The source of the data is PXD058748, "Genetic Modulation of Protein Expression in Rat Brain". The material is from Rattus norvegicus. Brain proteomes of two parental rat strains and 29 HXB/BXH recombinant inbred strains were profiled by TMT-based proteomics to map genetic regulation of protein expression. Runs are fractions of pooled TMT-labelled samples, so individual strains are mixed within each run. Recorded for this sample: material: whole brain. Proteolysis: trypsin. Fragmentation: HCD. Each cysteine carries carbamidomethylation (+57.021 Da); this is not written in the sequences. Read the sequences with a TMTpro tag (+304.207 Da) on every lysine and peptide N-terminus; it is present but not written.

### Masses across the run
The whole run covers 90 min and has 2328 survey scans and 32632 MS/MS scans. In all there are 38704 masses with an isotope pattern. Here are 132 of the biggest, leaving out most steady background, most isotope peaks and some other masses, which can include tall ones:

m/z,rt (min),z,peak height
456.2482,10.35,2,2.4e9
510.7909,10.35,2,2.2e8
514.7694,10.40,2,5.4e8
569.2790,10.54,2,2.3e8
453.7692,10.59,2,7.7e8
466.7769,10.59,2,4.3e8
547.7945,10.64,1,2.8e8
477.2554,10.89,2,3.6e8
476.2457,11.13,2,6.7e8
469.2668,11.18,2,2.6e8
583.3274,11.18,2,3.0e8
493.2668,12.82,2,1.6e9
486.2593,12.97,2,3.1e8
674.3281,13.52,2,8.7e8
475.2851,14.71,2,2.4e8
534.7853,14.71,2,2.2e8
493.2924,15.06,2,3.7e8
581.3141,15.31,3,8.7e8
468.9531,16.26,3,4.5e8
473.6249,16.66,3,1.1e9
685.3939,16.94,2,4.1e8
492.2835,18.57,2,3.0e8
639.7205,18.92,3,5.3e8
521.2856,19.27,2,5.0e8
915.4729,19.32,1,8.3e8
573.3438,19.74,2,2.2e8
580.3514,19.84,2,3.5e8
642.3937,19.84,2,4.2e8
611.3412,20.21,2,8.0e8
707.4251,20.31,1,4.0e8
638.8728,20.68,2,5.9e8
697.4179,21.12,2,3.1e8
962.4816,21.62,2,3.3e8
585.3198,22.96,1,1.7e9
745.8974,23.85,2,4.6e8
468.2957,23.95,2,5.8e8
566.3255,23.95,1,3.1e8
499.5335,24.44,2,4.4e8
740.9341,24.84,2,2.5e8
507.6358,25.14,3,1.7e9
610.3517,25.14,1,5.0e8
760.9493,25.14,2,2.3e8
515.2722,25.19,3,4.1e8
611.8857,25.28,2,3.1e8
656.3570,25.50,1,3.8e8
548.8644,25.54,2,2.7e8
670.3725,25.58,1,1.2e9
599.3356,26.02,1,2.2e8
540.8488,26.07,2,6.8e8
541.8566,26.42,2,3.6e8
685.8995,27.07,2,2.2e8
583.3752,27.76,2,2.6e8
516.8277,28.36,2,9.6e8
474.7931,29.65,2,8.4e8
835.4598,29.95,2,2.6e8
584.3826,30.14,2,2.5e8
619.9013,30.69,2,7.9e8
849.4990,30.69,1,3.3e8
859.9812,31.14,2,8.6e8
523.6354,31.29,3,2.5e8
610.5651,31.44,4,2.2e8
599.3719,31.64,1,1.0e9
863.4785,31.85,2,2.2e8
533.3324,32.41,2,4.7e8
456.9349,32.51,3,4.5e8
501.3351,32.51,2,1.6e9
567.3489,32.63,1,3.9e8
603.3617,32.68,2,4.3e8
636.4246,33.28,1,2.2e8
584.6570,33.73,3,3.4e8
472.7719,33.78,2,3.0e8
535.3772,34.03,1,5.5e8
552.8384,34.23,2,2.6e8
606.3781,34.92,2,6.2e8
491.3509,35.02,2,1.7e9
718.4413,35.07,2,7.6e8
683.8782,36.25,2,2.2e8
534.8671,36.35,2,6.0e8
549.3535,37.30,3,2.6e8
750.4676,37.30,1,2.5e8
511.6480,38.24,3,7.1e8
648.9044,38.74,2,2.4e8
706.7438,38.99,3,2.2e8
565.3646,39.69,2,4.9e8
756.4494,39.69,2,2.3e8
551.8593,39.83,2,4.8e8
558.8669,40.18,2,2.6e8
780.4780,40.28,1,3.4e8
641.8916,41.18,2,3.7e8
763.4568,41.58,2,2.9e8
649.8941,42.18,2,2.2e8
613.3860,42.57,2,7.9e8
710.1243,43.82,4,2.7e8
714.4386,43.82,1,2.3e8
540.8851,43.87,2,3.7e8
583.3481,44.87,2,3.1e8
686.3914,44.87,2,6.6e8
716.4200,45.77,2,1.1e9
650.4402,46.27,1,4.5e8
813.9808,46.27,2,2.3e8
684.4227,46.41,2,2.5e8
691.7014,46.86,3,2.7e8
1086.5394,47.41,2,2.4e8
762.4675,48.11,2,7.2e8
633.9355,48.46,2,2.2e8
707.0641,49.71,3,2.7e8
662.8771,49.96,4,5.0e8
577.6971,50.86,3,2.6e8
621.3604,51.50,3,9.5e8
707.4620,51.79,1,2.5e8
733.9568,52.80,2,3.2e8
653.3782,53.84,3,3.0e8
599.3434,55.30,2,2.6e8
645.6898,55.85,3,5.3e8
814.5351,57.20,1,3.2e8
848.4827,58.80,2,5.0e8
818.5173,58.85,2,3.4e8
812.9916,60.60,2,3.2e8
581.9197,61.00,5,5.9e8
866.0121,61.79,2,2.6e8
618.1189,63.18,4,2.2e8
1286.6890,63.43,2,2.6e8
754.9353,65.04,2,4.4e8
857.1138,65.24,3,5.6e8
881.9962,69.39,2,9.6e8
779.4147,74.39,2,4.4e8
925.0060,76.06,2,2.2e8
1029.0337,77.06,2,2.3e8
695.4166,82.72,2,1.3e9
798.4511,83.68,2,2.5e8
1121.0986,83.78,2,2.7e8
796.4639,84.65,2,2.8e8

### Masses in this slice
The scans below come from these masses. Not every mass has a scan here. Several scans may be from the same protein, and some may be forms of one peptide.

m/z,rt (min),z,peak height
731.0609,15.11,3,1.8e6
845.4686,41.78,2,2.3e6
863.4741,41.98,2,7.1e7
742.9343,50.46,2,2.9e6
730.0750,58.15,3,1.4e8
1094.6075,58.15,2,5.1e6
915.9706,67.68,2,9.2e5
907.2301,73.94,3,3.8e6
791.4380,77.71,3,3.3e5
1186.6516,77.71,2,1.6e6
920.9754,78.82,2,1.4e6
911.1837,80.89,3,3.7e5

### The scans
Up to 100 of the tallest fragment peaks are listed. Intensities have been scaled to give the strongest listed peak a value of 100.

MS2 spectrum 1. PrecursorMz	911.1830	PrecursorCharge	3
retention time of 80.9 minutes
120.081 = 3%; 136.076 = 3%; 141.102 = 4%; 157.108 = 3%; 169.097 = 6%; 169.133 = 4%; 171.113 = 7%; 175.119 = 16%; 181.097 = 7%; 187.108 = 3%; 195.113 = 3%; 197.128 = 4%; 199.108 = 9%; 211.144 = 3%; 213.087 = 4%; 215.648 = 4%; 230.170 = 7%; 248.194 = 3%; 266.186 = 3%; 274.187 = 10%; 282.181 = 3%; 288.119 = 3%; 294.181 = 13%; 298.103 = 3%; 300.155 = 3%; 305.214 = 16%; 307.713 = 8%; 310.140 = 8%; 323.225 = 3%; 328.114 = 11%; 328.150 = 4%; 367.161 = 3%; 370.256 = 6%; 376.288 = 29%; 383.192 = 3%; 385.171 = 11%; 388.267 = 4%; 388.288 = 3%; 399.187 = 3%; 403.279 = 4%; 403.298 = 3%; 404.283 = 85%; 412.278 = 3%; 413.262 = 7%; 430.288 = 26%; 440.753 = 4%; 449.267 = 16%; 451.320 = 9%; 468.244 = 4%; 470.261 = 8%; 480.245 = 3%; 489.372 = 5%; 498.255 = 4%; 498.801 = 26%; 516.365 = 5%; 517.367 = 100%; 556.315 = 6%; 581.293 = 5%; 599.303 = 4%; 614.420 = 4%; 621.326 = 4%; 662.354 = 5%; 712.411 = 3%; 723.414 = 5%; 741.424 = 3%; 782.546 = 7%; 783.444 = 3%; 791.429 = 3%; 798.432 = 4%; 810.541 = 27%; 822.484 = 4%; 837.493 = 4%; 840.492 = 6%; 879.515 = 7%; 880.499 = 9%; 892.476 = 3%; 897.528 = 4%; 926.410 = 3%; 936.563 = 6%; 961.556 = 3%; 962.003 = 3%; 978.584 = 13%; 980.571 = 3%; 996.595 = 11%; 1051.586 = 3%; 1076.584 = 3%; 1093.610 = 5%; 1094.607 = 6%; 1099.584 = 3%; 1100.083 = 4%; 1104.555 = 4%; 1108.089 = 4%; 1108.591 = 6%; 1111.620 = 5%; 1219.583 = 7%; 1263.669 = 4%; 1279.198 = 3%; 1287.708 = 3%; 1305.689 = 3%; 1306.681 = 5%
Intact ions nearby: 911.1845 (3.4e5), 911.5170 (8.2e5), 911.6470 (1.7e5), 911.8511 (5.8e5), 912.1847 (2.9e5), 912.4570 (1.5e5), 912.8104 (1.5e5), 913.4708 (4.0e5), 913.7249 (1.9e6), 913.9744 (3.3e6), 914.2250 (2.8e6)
Interpreted peaks:
- 175.119: y(1)
- 274.187: y(2)
- 430.288: y(3)
- 215.648: y(3)^2
- 897.528: y(8)
- 449.267: y(8)^2
- 996.595: y(9)
- 498.801: y(9)^2
- 1111.620: y(10)
- 556.315: y(10)^2
- 662.354: y(12)^2
- 1108.089: y(21)^2
- 404.283: b(1)
- 517.367: b(2)
- 614.420: b(3)
- 810.541: b(5)
- 157.108: y(1)-H2O
- 412.278: y(3)-H2O
- 413.262: y(3)-NH3
- 712.411: y(6)-NH3
- 783.444: y(7)-NH3
- 879.515: y(8)-H2O
- 880.499: y(8)-NH3
- 440.753: y(8)-NH3^2
- 978.584: y(9)-H2O
- 1093.610: y(10)-H2O
- 1305.689: y(12)-H2O
- 1306.681: y(12)-NH3
- 1099.584: y(21)-NH3^2
- 376.288: a(1)
- 489.372: a(2)
- 782.546: a(5)
- 141.102: int PA-CO
- 169.097: int PA
- 169.133: int PV-CO
- 171.113: int GL
- 181.097: int PT-H2O
- 195.113: int PP
- 197.128: int PV
- 199.108: int PT
- 211.144: int LP
- 213.087: int PD
- 282.181: int PAL
- 288.119: int TEG
- 294.181: int PPV
- 300.155: int EGL
- 310.140: int PTE-H2O
- 328.114: int PDD
- 328.150: int PTE
- 383.192: int DVPA
- 385.171: int PTEG
- 468.244: int PALAD
- 498.255: int PTEGL
- 581.293: int PVPTEG
- 599.303: int PTEGLT
- 621.326: int PPVPTE
- 305.214: tag ion
- 1100.083: y(21)-NH3^2 isotope
- 1108.591: y(21)^2 isotope
Assignment: VLPPVPTEGLTPDDVPALADRVR
How sure: confident, 99%
From: 1-acyl-sn-glycerol-3-phosphate acyltransferase (Agpat1, F7EQT9)

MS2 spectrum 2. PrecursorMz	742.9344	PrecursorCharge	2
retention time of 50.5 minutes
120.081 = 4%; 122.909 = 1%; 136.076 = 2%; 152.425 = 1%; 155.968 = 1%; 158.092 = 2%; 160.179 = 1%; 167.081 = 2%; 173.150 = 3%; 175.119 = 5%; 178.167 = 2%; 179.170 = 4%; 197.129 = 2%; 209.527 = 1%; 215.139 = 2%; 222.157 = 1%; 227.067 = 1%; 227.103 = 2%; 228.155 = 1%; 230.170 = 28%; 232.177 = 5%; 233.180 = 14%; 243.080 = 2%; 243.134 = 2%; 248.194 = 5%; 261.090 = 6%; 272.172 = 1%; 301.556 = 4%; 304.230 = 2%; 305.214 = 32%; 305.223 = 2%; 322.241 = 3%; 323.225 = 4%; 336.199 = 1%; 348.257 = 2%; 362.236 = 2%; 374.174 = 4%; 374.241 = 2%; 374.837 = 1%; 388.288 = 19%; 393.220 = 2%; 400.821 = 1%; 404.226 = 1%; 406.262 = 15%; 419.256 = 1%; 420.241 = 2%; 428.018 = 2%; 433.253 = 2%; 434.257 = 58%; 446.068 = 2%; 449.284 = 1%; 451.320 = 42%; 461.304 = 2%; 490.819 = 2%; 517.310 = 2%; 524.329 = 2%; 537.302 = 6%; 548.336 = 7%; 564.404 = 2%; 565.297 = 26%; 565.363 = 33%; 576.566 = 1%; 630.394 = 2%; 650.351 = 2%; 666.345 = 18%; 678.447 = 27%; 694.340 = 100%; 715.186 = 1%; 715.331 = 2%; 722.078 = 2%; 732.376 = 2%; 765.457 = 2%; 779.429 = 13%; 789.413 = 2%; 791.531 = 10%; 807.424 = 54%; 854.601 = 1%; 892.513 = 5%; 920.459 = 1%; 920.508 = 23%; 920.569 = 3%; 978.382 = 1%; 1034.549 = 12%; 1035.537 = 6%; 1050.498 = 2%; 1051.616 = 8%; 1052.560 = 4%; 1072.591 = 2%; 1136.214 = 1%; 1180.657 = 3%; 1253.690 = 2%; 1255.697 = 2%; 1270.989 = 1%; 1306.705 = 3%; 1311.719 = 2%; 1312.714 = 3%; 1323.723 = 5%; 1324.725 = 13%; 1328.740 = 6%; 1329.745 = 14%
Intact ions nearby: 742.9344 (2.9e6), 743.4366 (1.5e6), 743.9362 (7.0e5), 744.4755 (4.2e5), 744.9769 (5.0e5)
Interpreted peaks:
- 451.320: y(1)
- 565.363: y(2)
- 678.447: y(3)
- 791.531: y(4)
- 920.569: y(5)
- 1051.616: y(6)
- 434.257: b(1)
- 565.297: b(2)
- 694.340: b(3)
- 807.424: b(4)
- 920.508: b(5)
- 1034.549: b(6)
- 548.336: y(2)-NH3
- 517.310: y(6)-H2O^2
- 789.413: b(4)-H2O
- 406.262: a(1)
- 537.302: a(2)
- 666.345: a(3)
- 779.429: a(4)
- 892.513: a(5)
- 215.139: int EI-CO
- 243.080: int ME-H2O
- 243.134: int EI
- 261.090: int ME
- 374.174: int MEI
- 305.214: tag ion
Assignment: EMEILNK
How sure: confident, 99%
From: CRK SH3-binding GNRP (Rapgef1, F1M8L9)

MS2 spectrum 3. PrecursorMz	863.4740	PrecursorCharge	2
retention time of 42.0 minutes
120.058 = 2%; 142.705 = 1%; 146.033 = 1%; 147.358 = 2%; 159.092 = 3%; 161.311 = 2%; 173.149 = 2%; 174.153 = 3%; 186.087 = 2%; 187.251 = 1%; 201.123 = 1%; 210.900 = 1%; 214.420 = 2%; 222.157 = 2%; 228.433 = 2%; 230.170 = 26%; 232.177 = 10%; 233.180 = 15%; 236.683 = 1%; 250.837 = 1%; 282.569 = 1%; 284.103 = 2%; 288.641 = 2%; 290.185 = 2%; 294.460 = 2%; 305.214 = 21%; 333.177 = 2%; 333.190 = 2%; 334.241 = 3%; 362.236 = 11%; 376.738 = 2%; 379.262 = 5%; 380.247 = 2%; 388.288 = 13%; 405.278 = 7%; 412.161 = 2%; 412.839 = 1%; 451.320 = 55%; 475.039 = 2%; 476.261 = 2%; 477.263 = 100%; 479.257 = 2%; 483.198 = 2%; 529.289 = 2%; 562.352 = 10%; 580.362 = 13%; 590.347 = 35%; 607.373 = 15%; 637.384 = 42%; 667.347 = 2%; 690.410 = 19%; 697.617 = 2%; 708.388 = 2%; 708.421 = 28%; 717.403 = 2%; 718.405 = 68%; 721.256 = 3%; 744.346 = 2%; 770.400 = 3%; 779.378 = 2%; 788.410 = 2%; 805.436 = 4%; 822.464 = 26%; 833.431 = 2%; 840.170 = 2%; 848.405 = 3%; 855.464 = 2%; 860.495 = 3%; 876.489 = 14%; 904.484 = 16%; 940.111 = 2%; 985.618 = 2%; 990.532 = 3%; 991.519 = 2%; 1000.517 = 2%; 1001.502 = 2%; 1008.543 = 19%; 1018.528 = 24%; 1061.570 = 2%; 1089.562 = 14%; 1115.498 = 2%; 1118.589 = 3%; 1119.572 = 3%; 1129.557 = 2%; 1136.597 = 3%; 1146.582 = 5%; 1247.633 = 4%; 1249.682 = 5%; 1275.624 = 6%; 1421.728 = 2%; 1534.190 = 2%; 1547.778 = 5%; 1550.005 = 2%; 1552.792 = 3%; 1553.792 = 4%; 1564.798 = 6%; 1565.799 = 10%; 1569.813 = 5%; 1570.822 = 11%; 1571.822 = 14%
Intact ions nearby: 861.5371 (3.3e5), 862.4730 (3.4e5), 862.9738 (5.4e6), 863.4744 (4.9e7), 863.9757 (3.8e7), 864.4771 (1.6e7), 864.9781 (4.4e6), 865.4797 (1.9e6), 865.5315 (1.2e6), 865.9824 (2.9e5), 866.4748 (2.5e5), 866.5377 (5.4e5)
Interpreted peaks:
- 451.320: y(1)
- 580.362: y(2)
- 637.384: y(3)
- 708.421: y(4)
- 822.464: y(5)
- 1008.543: y(6)
- 1136.597: y(7)
- 1249.682: y(8)
- 362.236: b(1)
- 477.263: b(2)
- 590.347: b(3)
- 718.405: b(4)
- 904.484: b(5)
- 1018.528: b(6)
- 1089.562: b(7)
- 1146.582: b(8)
- 1275.624: b(9)
- 690.410: y(4)-H2O
- 805.436: y(5)-NH3
- 990.532: y(6)-H2O
- 991.519: y(6)-NH3
- 1118.589: y(7)-H2O
- 1119.572: y(7)-NH3
- 1000.517: b(6)-H2O
- 1001.502: b(6)-NH3
- 1129.557: b(8)-NH3
- 334.241: a(1)
- 562.352: a(3)
- 876.489: a(5)
- 1061.570: a(7)
- 1247.633: a(9)
- 186.087: int NA
- 159.092: imm(W)
- 305.214: tag ion
Assignment: GDLQWNAGEK
How sure: confident, 99%
From: Clathrin coat assembly protein AP180 (Snap91, Q05140)

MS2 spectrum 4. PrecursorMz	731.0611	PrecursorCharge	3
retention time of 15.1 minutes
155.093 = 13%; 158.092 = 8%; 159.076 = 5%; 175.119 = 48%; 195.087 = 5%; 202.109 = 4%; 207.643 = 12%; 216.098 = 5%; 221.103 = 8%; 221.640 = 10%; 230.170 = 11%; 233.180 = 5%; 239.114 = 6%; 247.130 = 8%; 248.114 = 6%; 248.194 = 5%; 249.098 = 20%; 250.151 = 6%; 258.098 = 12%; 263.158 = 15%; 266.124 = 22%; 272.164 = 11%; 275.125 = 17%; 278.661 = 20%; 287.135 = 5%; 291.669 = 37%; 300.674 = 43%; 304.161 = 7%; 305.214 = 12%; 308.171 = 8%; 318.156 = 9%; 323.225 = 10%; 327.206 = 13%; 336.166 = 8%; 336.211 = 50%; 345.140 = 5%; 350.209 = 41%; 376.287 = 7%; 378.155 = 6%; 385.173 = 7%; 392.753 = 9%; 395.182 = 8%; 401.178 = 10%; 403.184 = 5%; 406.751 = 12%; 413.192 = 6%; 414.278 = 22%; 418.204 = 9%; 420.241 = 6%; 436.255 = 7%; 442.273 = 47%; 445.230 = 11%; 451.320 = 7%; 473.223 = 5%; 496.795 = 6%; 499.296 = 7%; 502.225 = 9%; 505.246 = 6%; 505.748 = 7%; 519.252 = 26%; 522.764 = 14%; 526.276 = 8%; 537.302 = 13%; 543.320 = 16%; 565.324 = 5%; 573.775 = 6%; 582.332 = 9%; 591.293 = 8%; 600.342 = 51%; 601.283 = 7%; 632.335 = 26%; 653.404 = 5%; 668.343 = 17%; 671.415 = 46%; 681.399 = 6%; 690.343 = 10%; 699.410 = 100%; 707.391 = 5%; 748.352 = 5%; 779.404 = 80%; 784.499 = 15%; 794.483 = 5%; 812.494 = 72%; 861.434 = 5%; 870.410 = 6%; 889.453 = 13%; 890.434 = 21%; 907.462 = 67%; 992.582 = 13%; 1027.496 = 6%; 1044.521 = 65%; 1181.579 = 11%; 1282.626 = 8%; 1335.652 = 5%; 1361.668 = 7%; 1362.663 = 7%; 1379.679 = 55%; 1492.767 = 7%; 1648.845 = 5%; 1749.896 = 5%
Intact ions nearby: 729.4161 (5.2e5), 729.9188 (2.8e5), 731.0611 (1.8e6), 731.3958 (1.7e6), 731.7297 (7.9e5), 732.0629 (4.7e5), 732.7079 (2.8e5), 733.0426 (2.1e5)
Interpreted peaks:
- 175.119: y(1)
- 304.161: y(2)
- 418.204: y(3)
- 519.252: y(4)
- 632.335: y(5)
- 779.404: y(6)
- 907.462: y(7)
- 1044.521: y(8)
- 522.764: y(8)^2
- 1181.579: y(9)
- 591.293: y(9)^2
- 1282.626: y(10)
- 1379.679: y(11)
- 690.343: y(11)^2
- 1492.767: y(12)
- 1648.845: y(14)
- 1749.896: y(15)
- 442.273: b(1)
- 221.640: b(1)^2
- 543.320: b(2)
- 272.164: b(2)^2
- 600.342: b(3)
- 300.674: b(3)^2
- 699.410: b(4)
- 350.209: b(4)^2
- 812.494: b(5)
- 406.751: b(5)^2
- 158.092: y(1)-NH3
- 287.135: y(2)-NH3
- 401.178: y(3)-NH3
- 502.225: y(4)-NH3
- 889.453: y(7)-H2O
- 890.434: y(7)-NH3
- 445.230: y(7)-H2O^2
- 1027.496: y(8)-NH3
- 1361.668: y(11)-H2O
- 1362.663: y(11)-NH3
- 263.158: b(2)-H2O^2
- 582.332: b(3)-H2O
- 291.669: b(3)-H2O^2
- 681.399: b(4)-H2O
- 794.483: b(5)-H2O
- 992.582: b(7)-H2O
- 496.795: b(7)-H2O^2
- 565.324: b(8)-H2O^2
- 414.278: a(1)
- 671.415: a(4)
- 784.499: a(5)
- 159.076: int TG
- 216.098: int TN
- 221.103: int TH-H2O
- 239.114: int TH
- 247.130: int HH-CO
- 266.124: int HQ
- 275.125: int HH
- 318.156: int PTH-H2O
- 336.166: int PTH
- 345.140: int TNE
- 403.184: int HHQ
- 413.192: int HQF
- 473.223: int PTHH
- 526.276: int HQFI
- 601.283: int PTHHQ
- 748.352: int PTHHQF
- 305.214: tag ion
Assignment: HTGVIPTHHQFITNER
How sure: confident, 99%
From: Sorbin and SH3 domain containing 1 (Sorbs1, A0ABK0LDC1)

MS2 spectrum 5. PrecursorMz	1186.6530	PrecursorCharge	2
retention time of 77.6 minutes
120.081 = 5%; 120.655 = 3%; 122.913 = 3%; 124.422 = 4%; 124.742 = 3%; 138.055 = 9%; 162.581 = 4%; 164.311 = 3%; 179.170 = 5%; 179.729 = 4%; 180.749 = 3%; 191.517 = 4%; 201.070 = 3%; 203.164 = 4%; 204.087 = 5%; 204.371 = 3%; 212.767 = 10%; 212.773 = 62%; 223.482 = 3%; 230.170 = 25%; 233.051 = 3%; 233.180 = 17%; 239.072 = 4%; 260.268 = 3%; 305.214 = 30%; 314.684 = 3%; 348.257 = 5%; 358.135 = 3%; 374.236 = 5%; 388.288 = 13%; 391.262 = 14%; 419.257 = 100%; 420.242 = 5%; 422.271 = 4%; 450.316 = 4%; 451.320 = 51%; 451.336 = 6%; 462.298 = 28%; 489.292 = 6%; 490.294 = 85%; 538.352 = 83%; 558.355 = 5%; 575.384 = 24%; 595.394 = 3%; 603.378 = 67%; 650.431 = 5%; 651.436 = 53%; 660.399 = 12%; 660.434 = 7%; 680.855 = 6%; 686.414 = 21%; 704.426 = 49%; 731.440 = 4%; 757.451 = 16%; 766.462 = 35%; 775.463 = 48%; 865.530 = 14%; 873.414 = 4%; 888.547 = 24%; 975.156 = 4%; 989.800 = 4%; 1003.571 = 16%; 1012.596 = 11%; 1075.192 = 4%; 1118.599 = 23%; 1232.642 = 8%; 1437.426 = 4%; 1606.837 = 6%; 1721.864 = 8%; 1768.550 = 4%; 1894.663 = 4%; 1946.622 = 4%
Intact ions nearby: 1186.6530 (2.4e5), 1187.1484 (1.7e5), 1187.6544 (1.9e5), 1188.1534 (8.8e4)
Interpreted peaks:
- 451.320: y(1)
- 538.352: y(2)
- 651.436: y(3)
- 766.462: y(4)
- 865.530: y(5)
- 1012.596: y(6)
- 419.257: b(1)
- 490.294: b(2)
- 603.378: b(3)
- 704.426: b(4)
- 775.463: b(5)
- 888.547: b(6)
- 1003.571: b(7)
- 1118.599: b(8)
- 1232.642: b(9)
- 1606.837: b(12)
- 1721.864: b(13)
- 686.414: b(4)-H2O
- 757.451: b(5)-H2O
- 391.262: a(1)
- 462.298: a(2)
- 575.384: a(3)
- 358.135: int DNQ
- 120.081: imm(F)
- 305.214: tag ion
Assignment: NALTALDDNQFVDISK
How sure: confident, 99%
From: Catenin alpha 3 (Ctnna3, A0A0G2JX81)

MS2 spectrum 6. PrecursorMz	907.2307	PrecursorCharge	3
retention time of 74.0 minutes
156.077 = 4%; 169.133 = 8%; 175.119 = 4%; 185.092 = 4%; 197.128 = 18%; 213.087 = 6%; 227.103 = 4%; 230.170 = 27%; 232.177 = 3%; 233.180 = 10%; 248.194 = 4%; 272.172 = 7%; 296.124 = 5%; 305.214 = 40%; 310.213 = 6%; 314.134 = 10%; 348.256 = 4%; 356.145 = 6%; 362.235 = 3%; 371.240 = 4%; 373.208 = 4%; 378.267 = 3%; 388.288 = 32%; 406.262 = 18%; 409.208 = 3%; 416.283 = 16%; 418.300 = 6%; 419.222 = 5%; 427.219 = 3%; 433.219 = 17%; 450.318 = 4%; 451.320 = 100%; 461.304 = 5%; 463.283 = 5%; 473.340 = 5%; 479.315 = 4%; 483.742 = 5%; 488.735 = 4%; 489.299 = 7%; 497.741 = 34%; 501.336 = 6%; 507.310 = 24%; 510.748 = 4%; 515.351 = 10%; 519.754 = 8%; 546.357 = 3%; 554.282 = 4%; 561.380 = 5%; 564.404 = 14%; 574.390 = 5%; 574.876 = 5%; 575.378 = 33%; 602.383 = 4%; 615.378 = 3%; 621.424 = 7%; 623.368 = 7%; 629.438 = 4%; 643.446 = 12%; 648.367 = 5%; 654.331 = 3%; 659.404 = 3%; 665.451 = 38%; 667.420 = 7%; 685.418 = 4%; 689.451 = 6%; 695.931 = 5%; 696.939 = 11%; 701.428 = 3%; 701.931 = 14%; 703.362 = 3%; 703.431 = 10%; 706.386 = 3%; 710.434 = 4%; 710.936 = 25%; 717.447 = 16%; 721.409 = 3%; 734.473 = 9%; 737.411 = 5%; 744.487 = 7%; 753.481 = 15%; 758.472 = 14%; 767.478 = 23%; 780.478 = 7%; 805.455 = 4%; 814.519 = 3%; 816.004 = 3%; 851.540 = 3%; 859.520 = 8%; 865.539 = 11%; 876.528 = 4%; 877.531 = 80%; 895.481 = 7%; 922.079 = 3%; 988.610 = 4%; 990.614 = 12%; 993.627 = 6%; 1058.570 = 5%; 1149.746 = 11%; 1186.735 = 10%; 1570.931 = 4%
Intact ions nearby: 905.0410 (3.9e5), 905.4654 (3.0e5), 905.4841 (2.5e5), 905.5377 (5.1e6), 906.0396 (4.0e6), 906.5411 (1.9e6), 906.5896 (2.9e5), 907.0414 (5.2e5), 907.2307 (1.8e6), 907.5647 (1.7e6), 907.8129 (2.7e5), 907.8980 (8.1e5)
Interpreted peaks:
- 451.320: y(1)
- 564.404: y(2)
- 665.451: y(3)
- 780.478: y(4)
- 877.531: y(5)
- 990.614: y(6)
- 1186.735: y(8)
- 1570.931: y(12)
- 406.262: b(1)
- 507.310: b(2)
- 717.447: b(4)
- 1149.746: b(5)
- 575.378: b(5)^2
- 667.420: b(7)^2
- 710.936: b(8)^2
- 767.478: b(9)^2
- 816.004: b(10)^2
- 865.539: b(11)^2
- 922.079: b(12)^2
- 859.520: y(5)-H2O
- 685.418: y(10)-NH3^2
- 489.299: b(2)-H2O
- 701.931: b(8)-H2O^2
- 758.472: b(9)-H2O^2
- 378.267: a(1)
- 479.315: a(2)
- 689.451: a(4)
- 169.133: int PV-CO
- 185.092: int PS
- 197.128: int PV
- 213.087: int PD
- 296.124: int PDT-H2O
- 310.213: int LPV
- 314.134: int PDT
- 427.219: int IPDT
- 643.446: int PLK
- 305.214: tag ion
Assignment: TTPLKPSSLPVIPDTIK
How sure: confident, 99%
From: E3 ubiquitin-protein ligase HUWE1 (Huwe1, P51593)

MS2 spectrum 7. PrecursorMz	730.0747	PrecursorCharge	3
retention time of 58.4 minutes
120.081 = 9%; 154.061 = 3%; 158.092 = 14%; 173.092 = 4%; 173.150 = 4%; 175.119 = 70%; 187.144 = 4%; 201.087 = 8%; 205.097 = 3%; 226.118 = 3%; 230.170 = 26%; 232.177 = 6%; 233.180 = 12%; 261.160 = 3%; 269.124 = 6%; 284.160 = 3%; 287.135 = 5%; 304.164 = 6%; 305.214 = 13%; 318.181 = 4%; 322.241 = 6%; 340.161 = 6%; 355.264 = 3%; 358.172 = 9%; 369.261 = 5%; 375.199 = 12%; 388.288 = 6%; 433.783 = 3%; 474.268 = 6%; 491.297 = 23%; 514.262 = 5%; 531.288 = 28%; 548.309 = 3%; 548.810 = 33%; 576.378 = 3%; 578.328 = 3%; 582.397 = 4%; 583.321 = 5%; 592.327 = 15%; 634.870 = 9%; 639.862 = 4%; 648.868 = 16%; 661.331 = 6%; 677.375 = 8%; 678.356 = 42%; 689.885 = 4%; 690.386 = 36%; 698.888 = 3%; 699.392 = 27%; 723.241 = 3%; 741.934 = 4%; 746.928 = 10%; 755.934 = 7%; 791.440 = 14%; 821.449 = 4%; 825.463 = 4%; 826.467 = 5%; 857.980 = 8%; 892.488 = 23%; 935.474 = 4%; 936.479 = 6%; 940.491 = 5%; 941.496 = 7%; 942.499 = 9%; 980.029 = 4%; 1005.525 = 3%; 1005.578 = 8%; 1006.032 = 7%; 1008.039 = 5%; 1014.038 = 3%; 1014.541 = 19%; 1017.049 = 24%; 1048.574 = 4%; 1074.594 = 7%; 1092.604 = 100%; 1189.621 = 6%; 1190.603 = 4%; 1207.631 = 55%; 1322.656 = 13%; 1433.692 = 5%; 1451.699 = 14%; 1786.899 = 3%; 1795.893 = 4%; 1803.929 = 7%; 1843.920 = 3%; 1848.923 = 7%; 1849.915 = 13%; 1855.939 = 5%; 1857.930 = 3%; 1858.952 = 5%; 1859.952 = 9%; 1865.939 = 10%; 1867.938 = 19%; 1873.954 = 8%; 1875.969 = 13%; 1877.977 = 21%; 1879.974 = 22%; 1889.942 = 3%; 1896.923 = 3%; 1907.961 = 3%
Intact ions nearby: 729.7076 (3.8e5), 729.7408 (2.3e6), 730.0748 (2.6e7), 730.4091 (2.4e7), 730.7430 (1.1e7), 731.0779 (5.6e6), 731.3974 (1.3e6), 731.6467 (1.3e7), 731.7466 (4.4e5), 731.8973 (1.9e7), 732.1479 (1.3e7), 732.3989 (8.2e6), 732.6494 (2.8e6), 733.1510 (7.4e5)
Interpreted peaks:
- 175.119: y(1)
- 304.164: y(2)
- 375.199: y(3)
- 474.268: y(4)
- 531.288: y(5)
- 678.356: y(6)
- 791.440: y(7)
- 892.488: y(8)
- 1005.578: y(9)
- 1092.604: y(10)
- 1207.631: y(11)
- 1322.656: y(12)
- 1451.699: y(13)
- 369.261: b(1)^2
- 433.783: b(2)^2
- 491.297: b(3)^2
- 548.810: b(4)^2
- 592.327: b(5)^2
- 648.868: b(6)^2
- 699.392: b(7)^2
- 755.934: b(8)^2
- 857.980: b(10)^2
- 158.092: y(1)-NH3
- 287.135: y(2)-NH3
- 358.172: y(3)-NH3
- 514.262: y(5)-NH3
- 661.331: y(6)-NH3
- 1074.594: y(10)-H2O
- 1189.621: y(11)-H2O
- 1190.603: y(11)-NH3
- 1433.692: y(13)-H2O
- 583.321: b(5)-H2O^2
- 639.862: b(6)-H2O^2
- 690.386: b(7)-H2O^2
- 746.928: b(8)-H2O^2
- 173.092: int AE-CO
- 201.087: int AE
- 205.097: int FG
- 261.160: int IF
- 318.181: int IFG
- 120.081: imm(F)
- 305.214: tag ion
Assignment: KEDDSLTIFGVAER
How sure: confident, 99%
From: Isoform 2 of Neurofascin (Nfasc, P97685-2) (or a close relative)

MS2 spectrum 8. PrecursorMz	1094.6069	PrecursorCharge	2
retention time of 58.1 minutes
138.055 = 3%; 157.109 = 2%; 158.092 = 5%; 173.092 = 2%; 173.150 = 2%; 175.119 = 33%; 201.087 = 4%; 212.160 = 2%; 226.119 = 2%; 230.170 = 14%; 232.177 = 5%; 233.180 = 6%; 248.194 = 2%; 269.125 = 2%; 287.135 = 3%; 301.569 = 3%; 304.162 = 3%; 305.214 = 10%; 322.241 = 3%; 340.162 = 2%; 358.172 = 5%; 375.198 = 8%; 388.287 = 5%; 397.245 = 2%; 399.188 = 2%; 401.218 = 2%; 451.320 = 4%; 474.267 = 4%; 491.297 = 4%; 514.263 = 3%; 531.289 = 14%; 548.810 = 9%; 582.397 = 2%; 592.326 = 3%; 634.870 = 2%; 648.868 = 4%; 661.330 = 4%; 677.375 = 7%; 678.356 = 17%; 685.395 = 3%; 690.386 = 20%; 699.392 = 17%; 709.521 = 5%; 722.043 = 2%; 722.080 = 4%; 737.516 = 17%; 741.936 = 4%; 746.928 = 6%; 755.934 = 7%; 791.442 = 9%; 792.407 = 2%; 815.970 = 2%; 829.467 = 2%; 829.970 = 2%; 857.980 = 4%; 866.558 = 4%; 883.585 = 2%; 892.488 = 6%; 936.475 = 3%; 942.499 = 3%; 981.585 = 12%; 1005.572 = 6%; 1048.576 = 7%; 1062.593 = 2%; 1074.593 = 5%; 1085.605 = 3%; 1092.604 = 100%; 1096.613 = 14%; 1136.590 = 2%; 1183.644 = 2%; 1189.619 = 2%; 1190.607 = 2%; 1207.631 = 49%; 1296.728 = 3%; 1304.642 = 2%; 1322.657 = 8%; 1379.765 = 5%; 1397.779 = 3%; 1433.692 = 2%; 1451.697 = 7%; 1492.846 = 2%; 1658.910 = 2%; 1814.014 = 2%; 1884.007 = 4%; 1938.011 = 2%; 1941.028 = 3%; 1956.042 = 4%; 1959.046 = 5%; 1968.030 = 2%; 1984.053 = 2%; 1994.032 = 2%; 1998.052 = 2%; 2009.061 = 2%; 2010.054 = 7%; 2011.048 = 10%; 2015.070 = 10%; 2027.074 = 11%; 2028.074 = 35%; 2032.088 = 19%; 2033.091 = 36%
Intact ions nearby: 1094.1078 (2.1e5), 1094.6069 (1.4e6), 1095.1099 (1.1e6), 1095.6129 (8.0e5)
Same neutral mass as scan 7, in a different charge state and at about the same time. Shared peaks include scan 7's y(6), y(7), y(8), y(9), y(10), y(11), y(12) and y(13).
Interpreted peaks:
- 175.119: y(1)
- 304.162: y(2)
- 375.198: y(3)
- 474.267: y(4)
- 531.289: y(5)
- 678.356: y(6)
- 791.442: y(7)
- 892.488: y(8)
- 1005.572: y(9)
- 1092.604: y(10)
- 1207.631: y(11)
- 1322.657: y(12)
- 1451.697: y(13)
- 737.516: b(1)
- 866.558: b(2)
- 981.585: b(3)
- 1096.613: b(4)
- 1183.644: b(5)
- 1296.728: b(6)
- 1397.779: b(7)
- 699.392: b(7)^2
- 755.934: b(8)^2
- 829.467: b(9)^2
- 857.980: b(10)^2
- 1814.014: b(11)
- 157.109: y(1)-H2O
- 158.092: y(1)-NH3
- 287.135: y(2)-NH3
- 358.172: y(3)-NH3
- 514.263: y(5)-NH3
- 661.330: y(6)-NH3
- 1074.593: y(10)-H2O
- 1189.619: y(11)-H2O
- 1190.607: y(11)-NH3
- 1304.642: y(12)-H2O
- 1433.692: y(13)-H2O
- 1379.765: b(7)-H2O
- 690.386: b(7)-H2O^2
- 1492.846: b(8)-H2O
- 746.928: b(8)-H2O^2
- 709.521: a(1)
- 1085.605: precursor-H2O^2
- 173.092: int AE-CO
- 201.087: int AE
- 305.214: tag ion
- 829.970: b(9)^2 isotope
Assignment: KEDDSLTIFGVAER
How sure: confident, 99%
From: Isoform 2 of Neurofascin (Nfasc, P97685-2) (or a close relative)

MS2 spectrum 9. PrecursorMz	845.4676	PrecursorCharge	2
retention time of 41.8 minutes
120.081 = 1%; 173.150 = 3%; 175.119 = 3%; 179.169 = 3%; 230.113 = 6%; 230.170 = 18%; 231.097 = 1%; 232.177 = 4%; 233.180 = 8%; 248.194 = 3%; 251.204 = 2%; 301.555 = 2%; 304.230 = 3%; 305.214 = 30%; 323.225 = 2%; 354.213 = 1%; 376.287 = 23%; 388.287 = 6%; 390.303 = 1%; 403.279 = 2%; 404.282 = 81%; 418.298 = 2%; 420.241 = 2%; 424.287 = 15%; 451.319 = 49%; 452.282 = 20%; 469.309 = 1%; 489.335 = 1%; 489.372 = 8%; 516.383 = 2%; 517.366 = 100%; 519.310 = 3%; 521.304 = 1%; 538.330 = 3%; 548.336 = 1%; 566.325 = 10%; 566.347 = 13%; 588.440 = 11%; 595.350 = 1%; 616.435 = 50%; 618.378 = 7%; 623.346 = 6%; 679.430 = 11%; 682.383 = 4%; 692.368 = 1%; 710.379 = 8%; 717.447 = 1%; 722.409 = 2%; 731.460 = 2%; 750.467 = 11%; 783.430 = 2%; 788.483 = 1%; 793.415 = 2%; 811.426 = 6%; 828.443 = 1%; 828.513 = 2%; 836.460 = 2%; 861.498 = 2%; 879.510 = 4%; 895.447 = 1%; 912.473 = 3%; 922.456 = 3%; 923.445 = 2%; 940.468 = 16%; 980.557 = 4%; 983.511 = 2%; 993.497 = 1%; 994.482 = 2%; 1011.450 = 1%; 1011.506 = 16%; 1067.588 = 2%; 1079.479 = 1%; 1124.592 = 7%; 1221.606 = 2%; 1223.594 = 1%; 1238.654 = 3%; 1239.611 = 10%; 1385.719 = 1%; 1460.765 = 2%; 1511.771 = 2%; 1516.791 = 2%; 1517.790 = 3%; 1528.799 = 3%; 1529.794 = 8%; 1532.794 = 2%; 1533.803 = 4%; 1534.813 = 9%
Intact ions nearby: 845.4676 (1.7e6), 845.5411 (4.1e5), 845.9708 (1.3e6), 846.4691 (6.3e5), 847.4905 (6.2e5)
Interpreted peaks:
- 451.319: y(1)
- 566.347: y(2)
- 679.430: y(3)
- 750.467: y(4)
- 879.510: y(5)
- 980.557: y(6)
- 1067.588: y(7)
- 1238.654: y(9)
- 452.282: b(1)
- 566.325: b(2)
- 623.346: b(3)
- 710.379: b(4)
- 811.426: b(5)
- 940.468: b(6)
- 1011.506: b(7)
- 1124.592: b(8)
- 1239.611: b(9)
- 548.336: y(2)-H2O
- 861.498: y(5)-H2O
- 692.368: b(4)-H2O
- 793.415: b(5)-H2O
- 922.456: b(6)-H2O
- 923.445: b(6)-NH3
- 993.497: b(7)-H2O
- 994.482: b(7)-NH3
- 1221.606: b(9)-H2O
- 424.287: a(1)
- 538.330: a(2)
- 595.350: a(3)
- 682.383: a(4)
- 783.430: a(5)
- 912.473: a(6)
- 983.511: a(7)
- 836.460: precursor-H2O^2
- 120.081: imm(F)
- 305.214: tag ion
Assignment: FNGSTEALDK
How sure: confident, 99%
From: Neurabin-2 (Ppp1r9b, O35274)

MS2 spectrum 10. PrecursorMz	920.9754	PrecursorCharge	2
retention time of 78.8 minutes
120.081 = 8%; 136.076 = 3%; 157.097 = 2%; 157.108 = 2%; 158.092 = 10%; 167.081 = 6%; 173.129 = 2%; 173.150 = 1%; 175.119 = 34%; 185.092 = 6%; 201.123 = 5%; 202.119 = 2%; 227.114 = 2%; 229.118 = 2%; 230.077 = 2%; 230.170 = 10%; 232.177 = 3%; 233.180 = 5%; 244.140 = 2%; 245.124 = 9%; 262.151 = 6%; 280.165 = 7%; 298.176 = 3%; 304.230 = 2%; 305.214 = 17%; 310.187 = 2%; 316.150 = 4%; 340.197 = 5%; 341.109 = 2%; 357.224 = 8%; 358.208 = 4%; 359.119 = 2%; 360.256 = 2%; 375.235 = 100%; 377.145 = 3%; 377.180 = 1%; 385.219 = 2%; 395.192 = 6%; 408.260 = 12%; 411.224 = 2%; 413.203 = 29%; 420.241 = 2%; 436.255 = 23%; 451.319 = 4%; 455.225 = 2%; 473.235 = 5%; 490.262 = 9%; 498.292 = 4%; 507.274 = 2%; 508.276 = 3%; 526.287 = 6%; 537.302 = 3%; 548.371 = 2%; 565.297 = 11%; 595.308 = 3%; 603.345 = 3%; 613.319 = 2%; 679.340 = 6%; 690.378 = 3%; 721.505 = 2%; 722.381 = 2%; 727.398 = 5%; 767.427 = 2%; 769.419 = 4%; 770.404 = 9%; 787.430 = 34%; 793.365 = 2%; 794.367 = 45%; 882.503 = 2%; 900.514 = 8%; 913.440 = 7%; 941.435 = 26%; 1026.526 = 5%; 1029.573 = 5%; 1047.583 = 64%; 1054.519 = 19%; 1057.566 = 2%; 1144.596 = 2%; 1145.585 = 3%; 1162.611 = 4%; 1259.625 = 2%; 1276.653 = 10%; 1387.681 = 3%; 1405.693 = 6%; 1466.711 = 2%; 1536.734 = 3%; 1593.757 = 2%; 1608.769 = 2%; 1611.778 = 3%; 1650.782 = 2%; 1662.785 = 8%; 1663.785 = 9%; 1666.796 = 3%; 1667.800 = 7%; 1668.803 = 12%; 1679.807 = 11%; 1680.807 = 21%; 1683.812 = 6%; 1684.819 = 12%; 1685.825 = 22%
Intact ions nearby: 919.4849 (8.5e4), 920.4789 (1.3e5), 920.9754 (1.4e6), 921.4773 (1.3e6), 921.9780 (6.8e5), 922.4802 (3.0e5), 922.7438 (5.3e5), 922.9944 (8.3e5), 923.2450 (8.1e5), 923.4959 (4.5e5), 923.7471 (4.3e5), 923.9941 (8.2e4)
Interpreted peaks:
- 175.119: y(1)
- 262.151: y(2)
- 375.235: y(3)
- 490.262: y(4)
- 603.345: y(5)
- 690.378: y(6)
- 787.430: y(7)
- 900.514: y(8)
- 1047.583: y(9)
- 1162.611: y(10)
- 1276.653: y(11)
- 1405.693: y(12)
- 436.255: b(1)
- 565.297: b(2)
- 679.340: b(3)
- 794.367: b(4)
- 941.435: b(5)
- 1054.519: b(6)
- 1466.711: b(10)
- 157.108: y(1)-H2O
- 158.092: y(1)-NH3
- 244.140: y(2)-H2O
- 245.124: y(2)-NH3
- 357.224: y(3)-H2O
- 358.208: y(3)-NH3
- 473.235: y(4)-NH3
- 769.419: y(7)-H2O
- 770.404: y(7)-NH3
- 882.503: y(8)-H2O
- 1029.573: y(9)-H2O
- 1144.596: y(10)-H2O
- 1145.585: y(10)-NH3
- 1259.625: y(11)-NH3
- 1387.681: y(12)-H2O
- 408.260: a(1)
- 537.302: a(2)
- 913.440: a(5)
- 1026.526: a(6)
- 157.097: int PS-CO
- 167.081: int PS-H2O
- 173.129: int SL-CO
- 185.092: int PS
- 201.123: int SL
- 229.118: int LD
- 230.077: int ND
- 280.165: int LPS-H2O
- 298.176: int LPS
- 316.150: int SLD
- 341.109: int END-H2O
- 359.119: int END
- 377.145: int NDF
- 413.203: int PSLD
- 526.287: int PSLDL
- 613.319: int PSLDLS
- 120.081: imm(F)
- 305.214: tag ion
Assignment: MENDFLPSLDLSR
How sure: confident, 99%
From: Inositol polyphosphate 5-phosphatase OCRL (Ocrl, D3ZGS3)

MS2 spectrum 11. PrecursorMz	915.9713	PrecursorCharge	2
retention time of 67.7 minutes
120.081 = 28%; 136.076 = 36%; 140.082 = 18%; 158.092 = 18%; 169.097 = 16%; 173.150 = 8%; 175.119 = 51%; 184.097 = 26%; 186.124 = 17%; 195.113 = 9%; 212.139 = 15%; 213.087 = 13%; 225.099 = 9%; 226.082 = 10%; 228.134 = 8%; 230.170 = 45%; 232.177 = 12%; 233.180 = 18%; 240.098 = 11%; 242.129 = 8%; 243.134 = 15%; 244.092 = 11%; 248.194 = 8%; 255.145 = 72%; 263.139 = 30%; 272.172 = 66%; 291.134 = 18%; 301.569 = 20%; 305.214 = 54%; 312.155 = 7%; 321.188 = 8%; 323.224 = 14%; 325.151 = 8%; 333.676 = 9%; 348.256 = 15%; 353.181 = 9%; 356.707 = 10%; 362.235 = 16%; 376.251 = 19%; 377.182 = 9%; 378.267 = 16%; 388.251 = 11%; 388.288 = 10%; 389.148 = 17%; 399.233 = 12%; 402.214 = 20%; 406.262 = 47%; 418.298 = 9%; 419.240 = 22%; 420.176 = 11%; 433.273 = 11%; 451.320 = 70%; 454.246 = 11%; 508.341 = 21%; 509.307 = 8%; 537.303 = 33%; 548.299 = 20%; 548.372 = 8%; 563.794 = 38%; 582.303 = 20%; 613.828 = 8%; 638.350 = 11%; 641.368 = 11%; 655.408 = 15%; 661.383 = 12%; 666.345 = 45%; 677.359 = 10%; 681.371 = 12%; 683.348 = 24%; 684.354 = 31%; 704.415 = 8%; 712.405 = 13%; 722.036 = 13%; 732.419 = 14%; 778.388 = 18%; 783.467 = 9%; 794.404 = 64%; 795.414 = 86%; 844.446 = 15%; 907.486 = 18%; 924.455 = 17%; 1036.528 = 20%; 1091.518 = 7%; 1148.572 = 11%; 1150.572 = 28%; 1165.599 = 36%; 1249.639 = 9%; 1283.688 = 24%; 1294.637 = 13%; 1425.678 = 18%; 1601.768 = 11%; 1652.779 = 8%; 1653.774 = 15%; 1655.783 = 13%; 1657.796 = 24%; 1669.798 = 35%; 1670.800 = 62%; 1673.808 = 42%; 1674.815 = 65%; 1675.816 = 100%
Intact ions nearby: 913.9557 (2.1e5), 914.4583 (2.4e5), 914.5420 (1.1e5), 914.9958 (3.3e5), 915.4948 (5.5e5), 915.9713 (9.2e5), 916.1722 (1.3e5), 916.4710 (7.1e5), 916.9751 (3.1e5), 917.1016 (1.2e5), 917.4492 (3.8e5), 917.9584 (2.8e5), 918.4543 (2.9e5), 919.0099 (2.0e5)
Interpreted peaks:
- 175.119: y(1)
- 272.172: y(2)
- 419.240: y(3)
- 582.303: y(4)
- 681.371: y(5)
- 795.414: y(6)
- 924.455: y(7)
- 1165.599: y(9)
- 1294.637: y(10)
- 1425.678: y(11)
- 406.262: b(1)
- 537.303: b(2)
- 666.345: b(3)
- 794.404: b(4)
- 907.486: b(5)
- 1036.528: b(6)
- 1150.572: b(7)
- 1249.639: b(8)
- 158.092: y(1)-NH3
- 255.145: y(2)-NH3
- 402.214: y(3)-NH3
- 778.388: y(6)-NH3
- 1148.572: y(9)-NH3
- 378.267: a(1)
- 509.307: a(2)
- 638.350: a(3)
- 377.182: int NVY
- 389.148: int MEQ
- 120.081: imm(F)
- 136.076: imm(Y)
- 305.214: tag ion
Assignment: TMEQLENVYFPR
How sure: confident, 99%
From: Exocyst complex component 6 (Exoc6, O54923)

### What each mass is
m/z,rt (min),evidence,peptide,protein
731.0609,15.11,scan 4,HTGVIPTHHQFITNER,Sorbs1
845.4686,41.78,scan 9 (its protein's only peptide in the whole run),FNGSTEALDK,Ppp1r9b (rests on one peptide)
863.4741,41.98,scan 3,GDLQWNAGEK,Snap91
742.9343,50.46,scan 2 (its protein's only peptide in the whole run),EMEILNK,Rapgef1 (rests on one peptide)
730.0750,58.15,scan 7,KEDDSLTIFGVAER,Nfasc (or a close relative)
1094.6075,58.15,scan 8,KEDDSLTIFGVAER,Nfasc (or a close relative)
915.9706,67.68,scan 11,TMEQLENVYFPR,Exoc6
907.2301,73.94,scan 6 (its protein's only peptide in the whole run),TTPLKPSSLPVIPDTIK,Huwe1 (rests on one peptide)
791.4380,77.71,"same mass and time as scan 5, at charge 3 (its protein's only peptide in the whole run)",NALTALDDNQFVDISK,Ctnna3 (rests on one peptide)
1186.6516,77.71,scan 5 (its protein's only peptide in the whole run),NALTALDDNQFVDISK,Ctnna3 (rests on one peptide)
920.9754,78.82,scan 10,MENDFLPSLDLSR,Ocrl
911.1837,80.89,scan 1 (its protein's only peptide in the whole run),VLPPVPTEGLTPDDVPALADRVR,Agpat1 (rests on one peptide)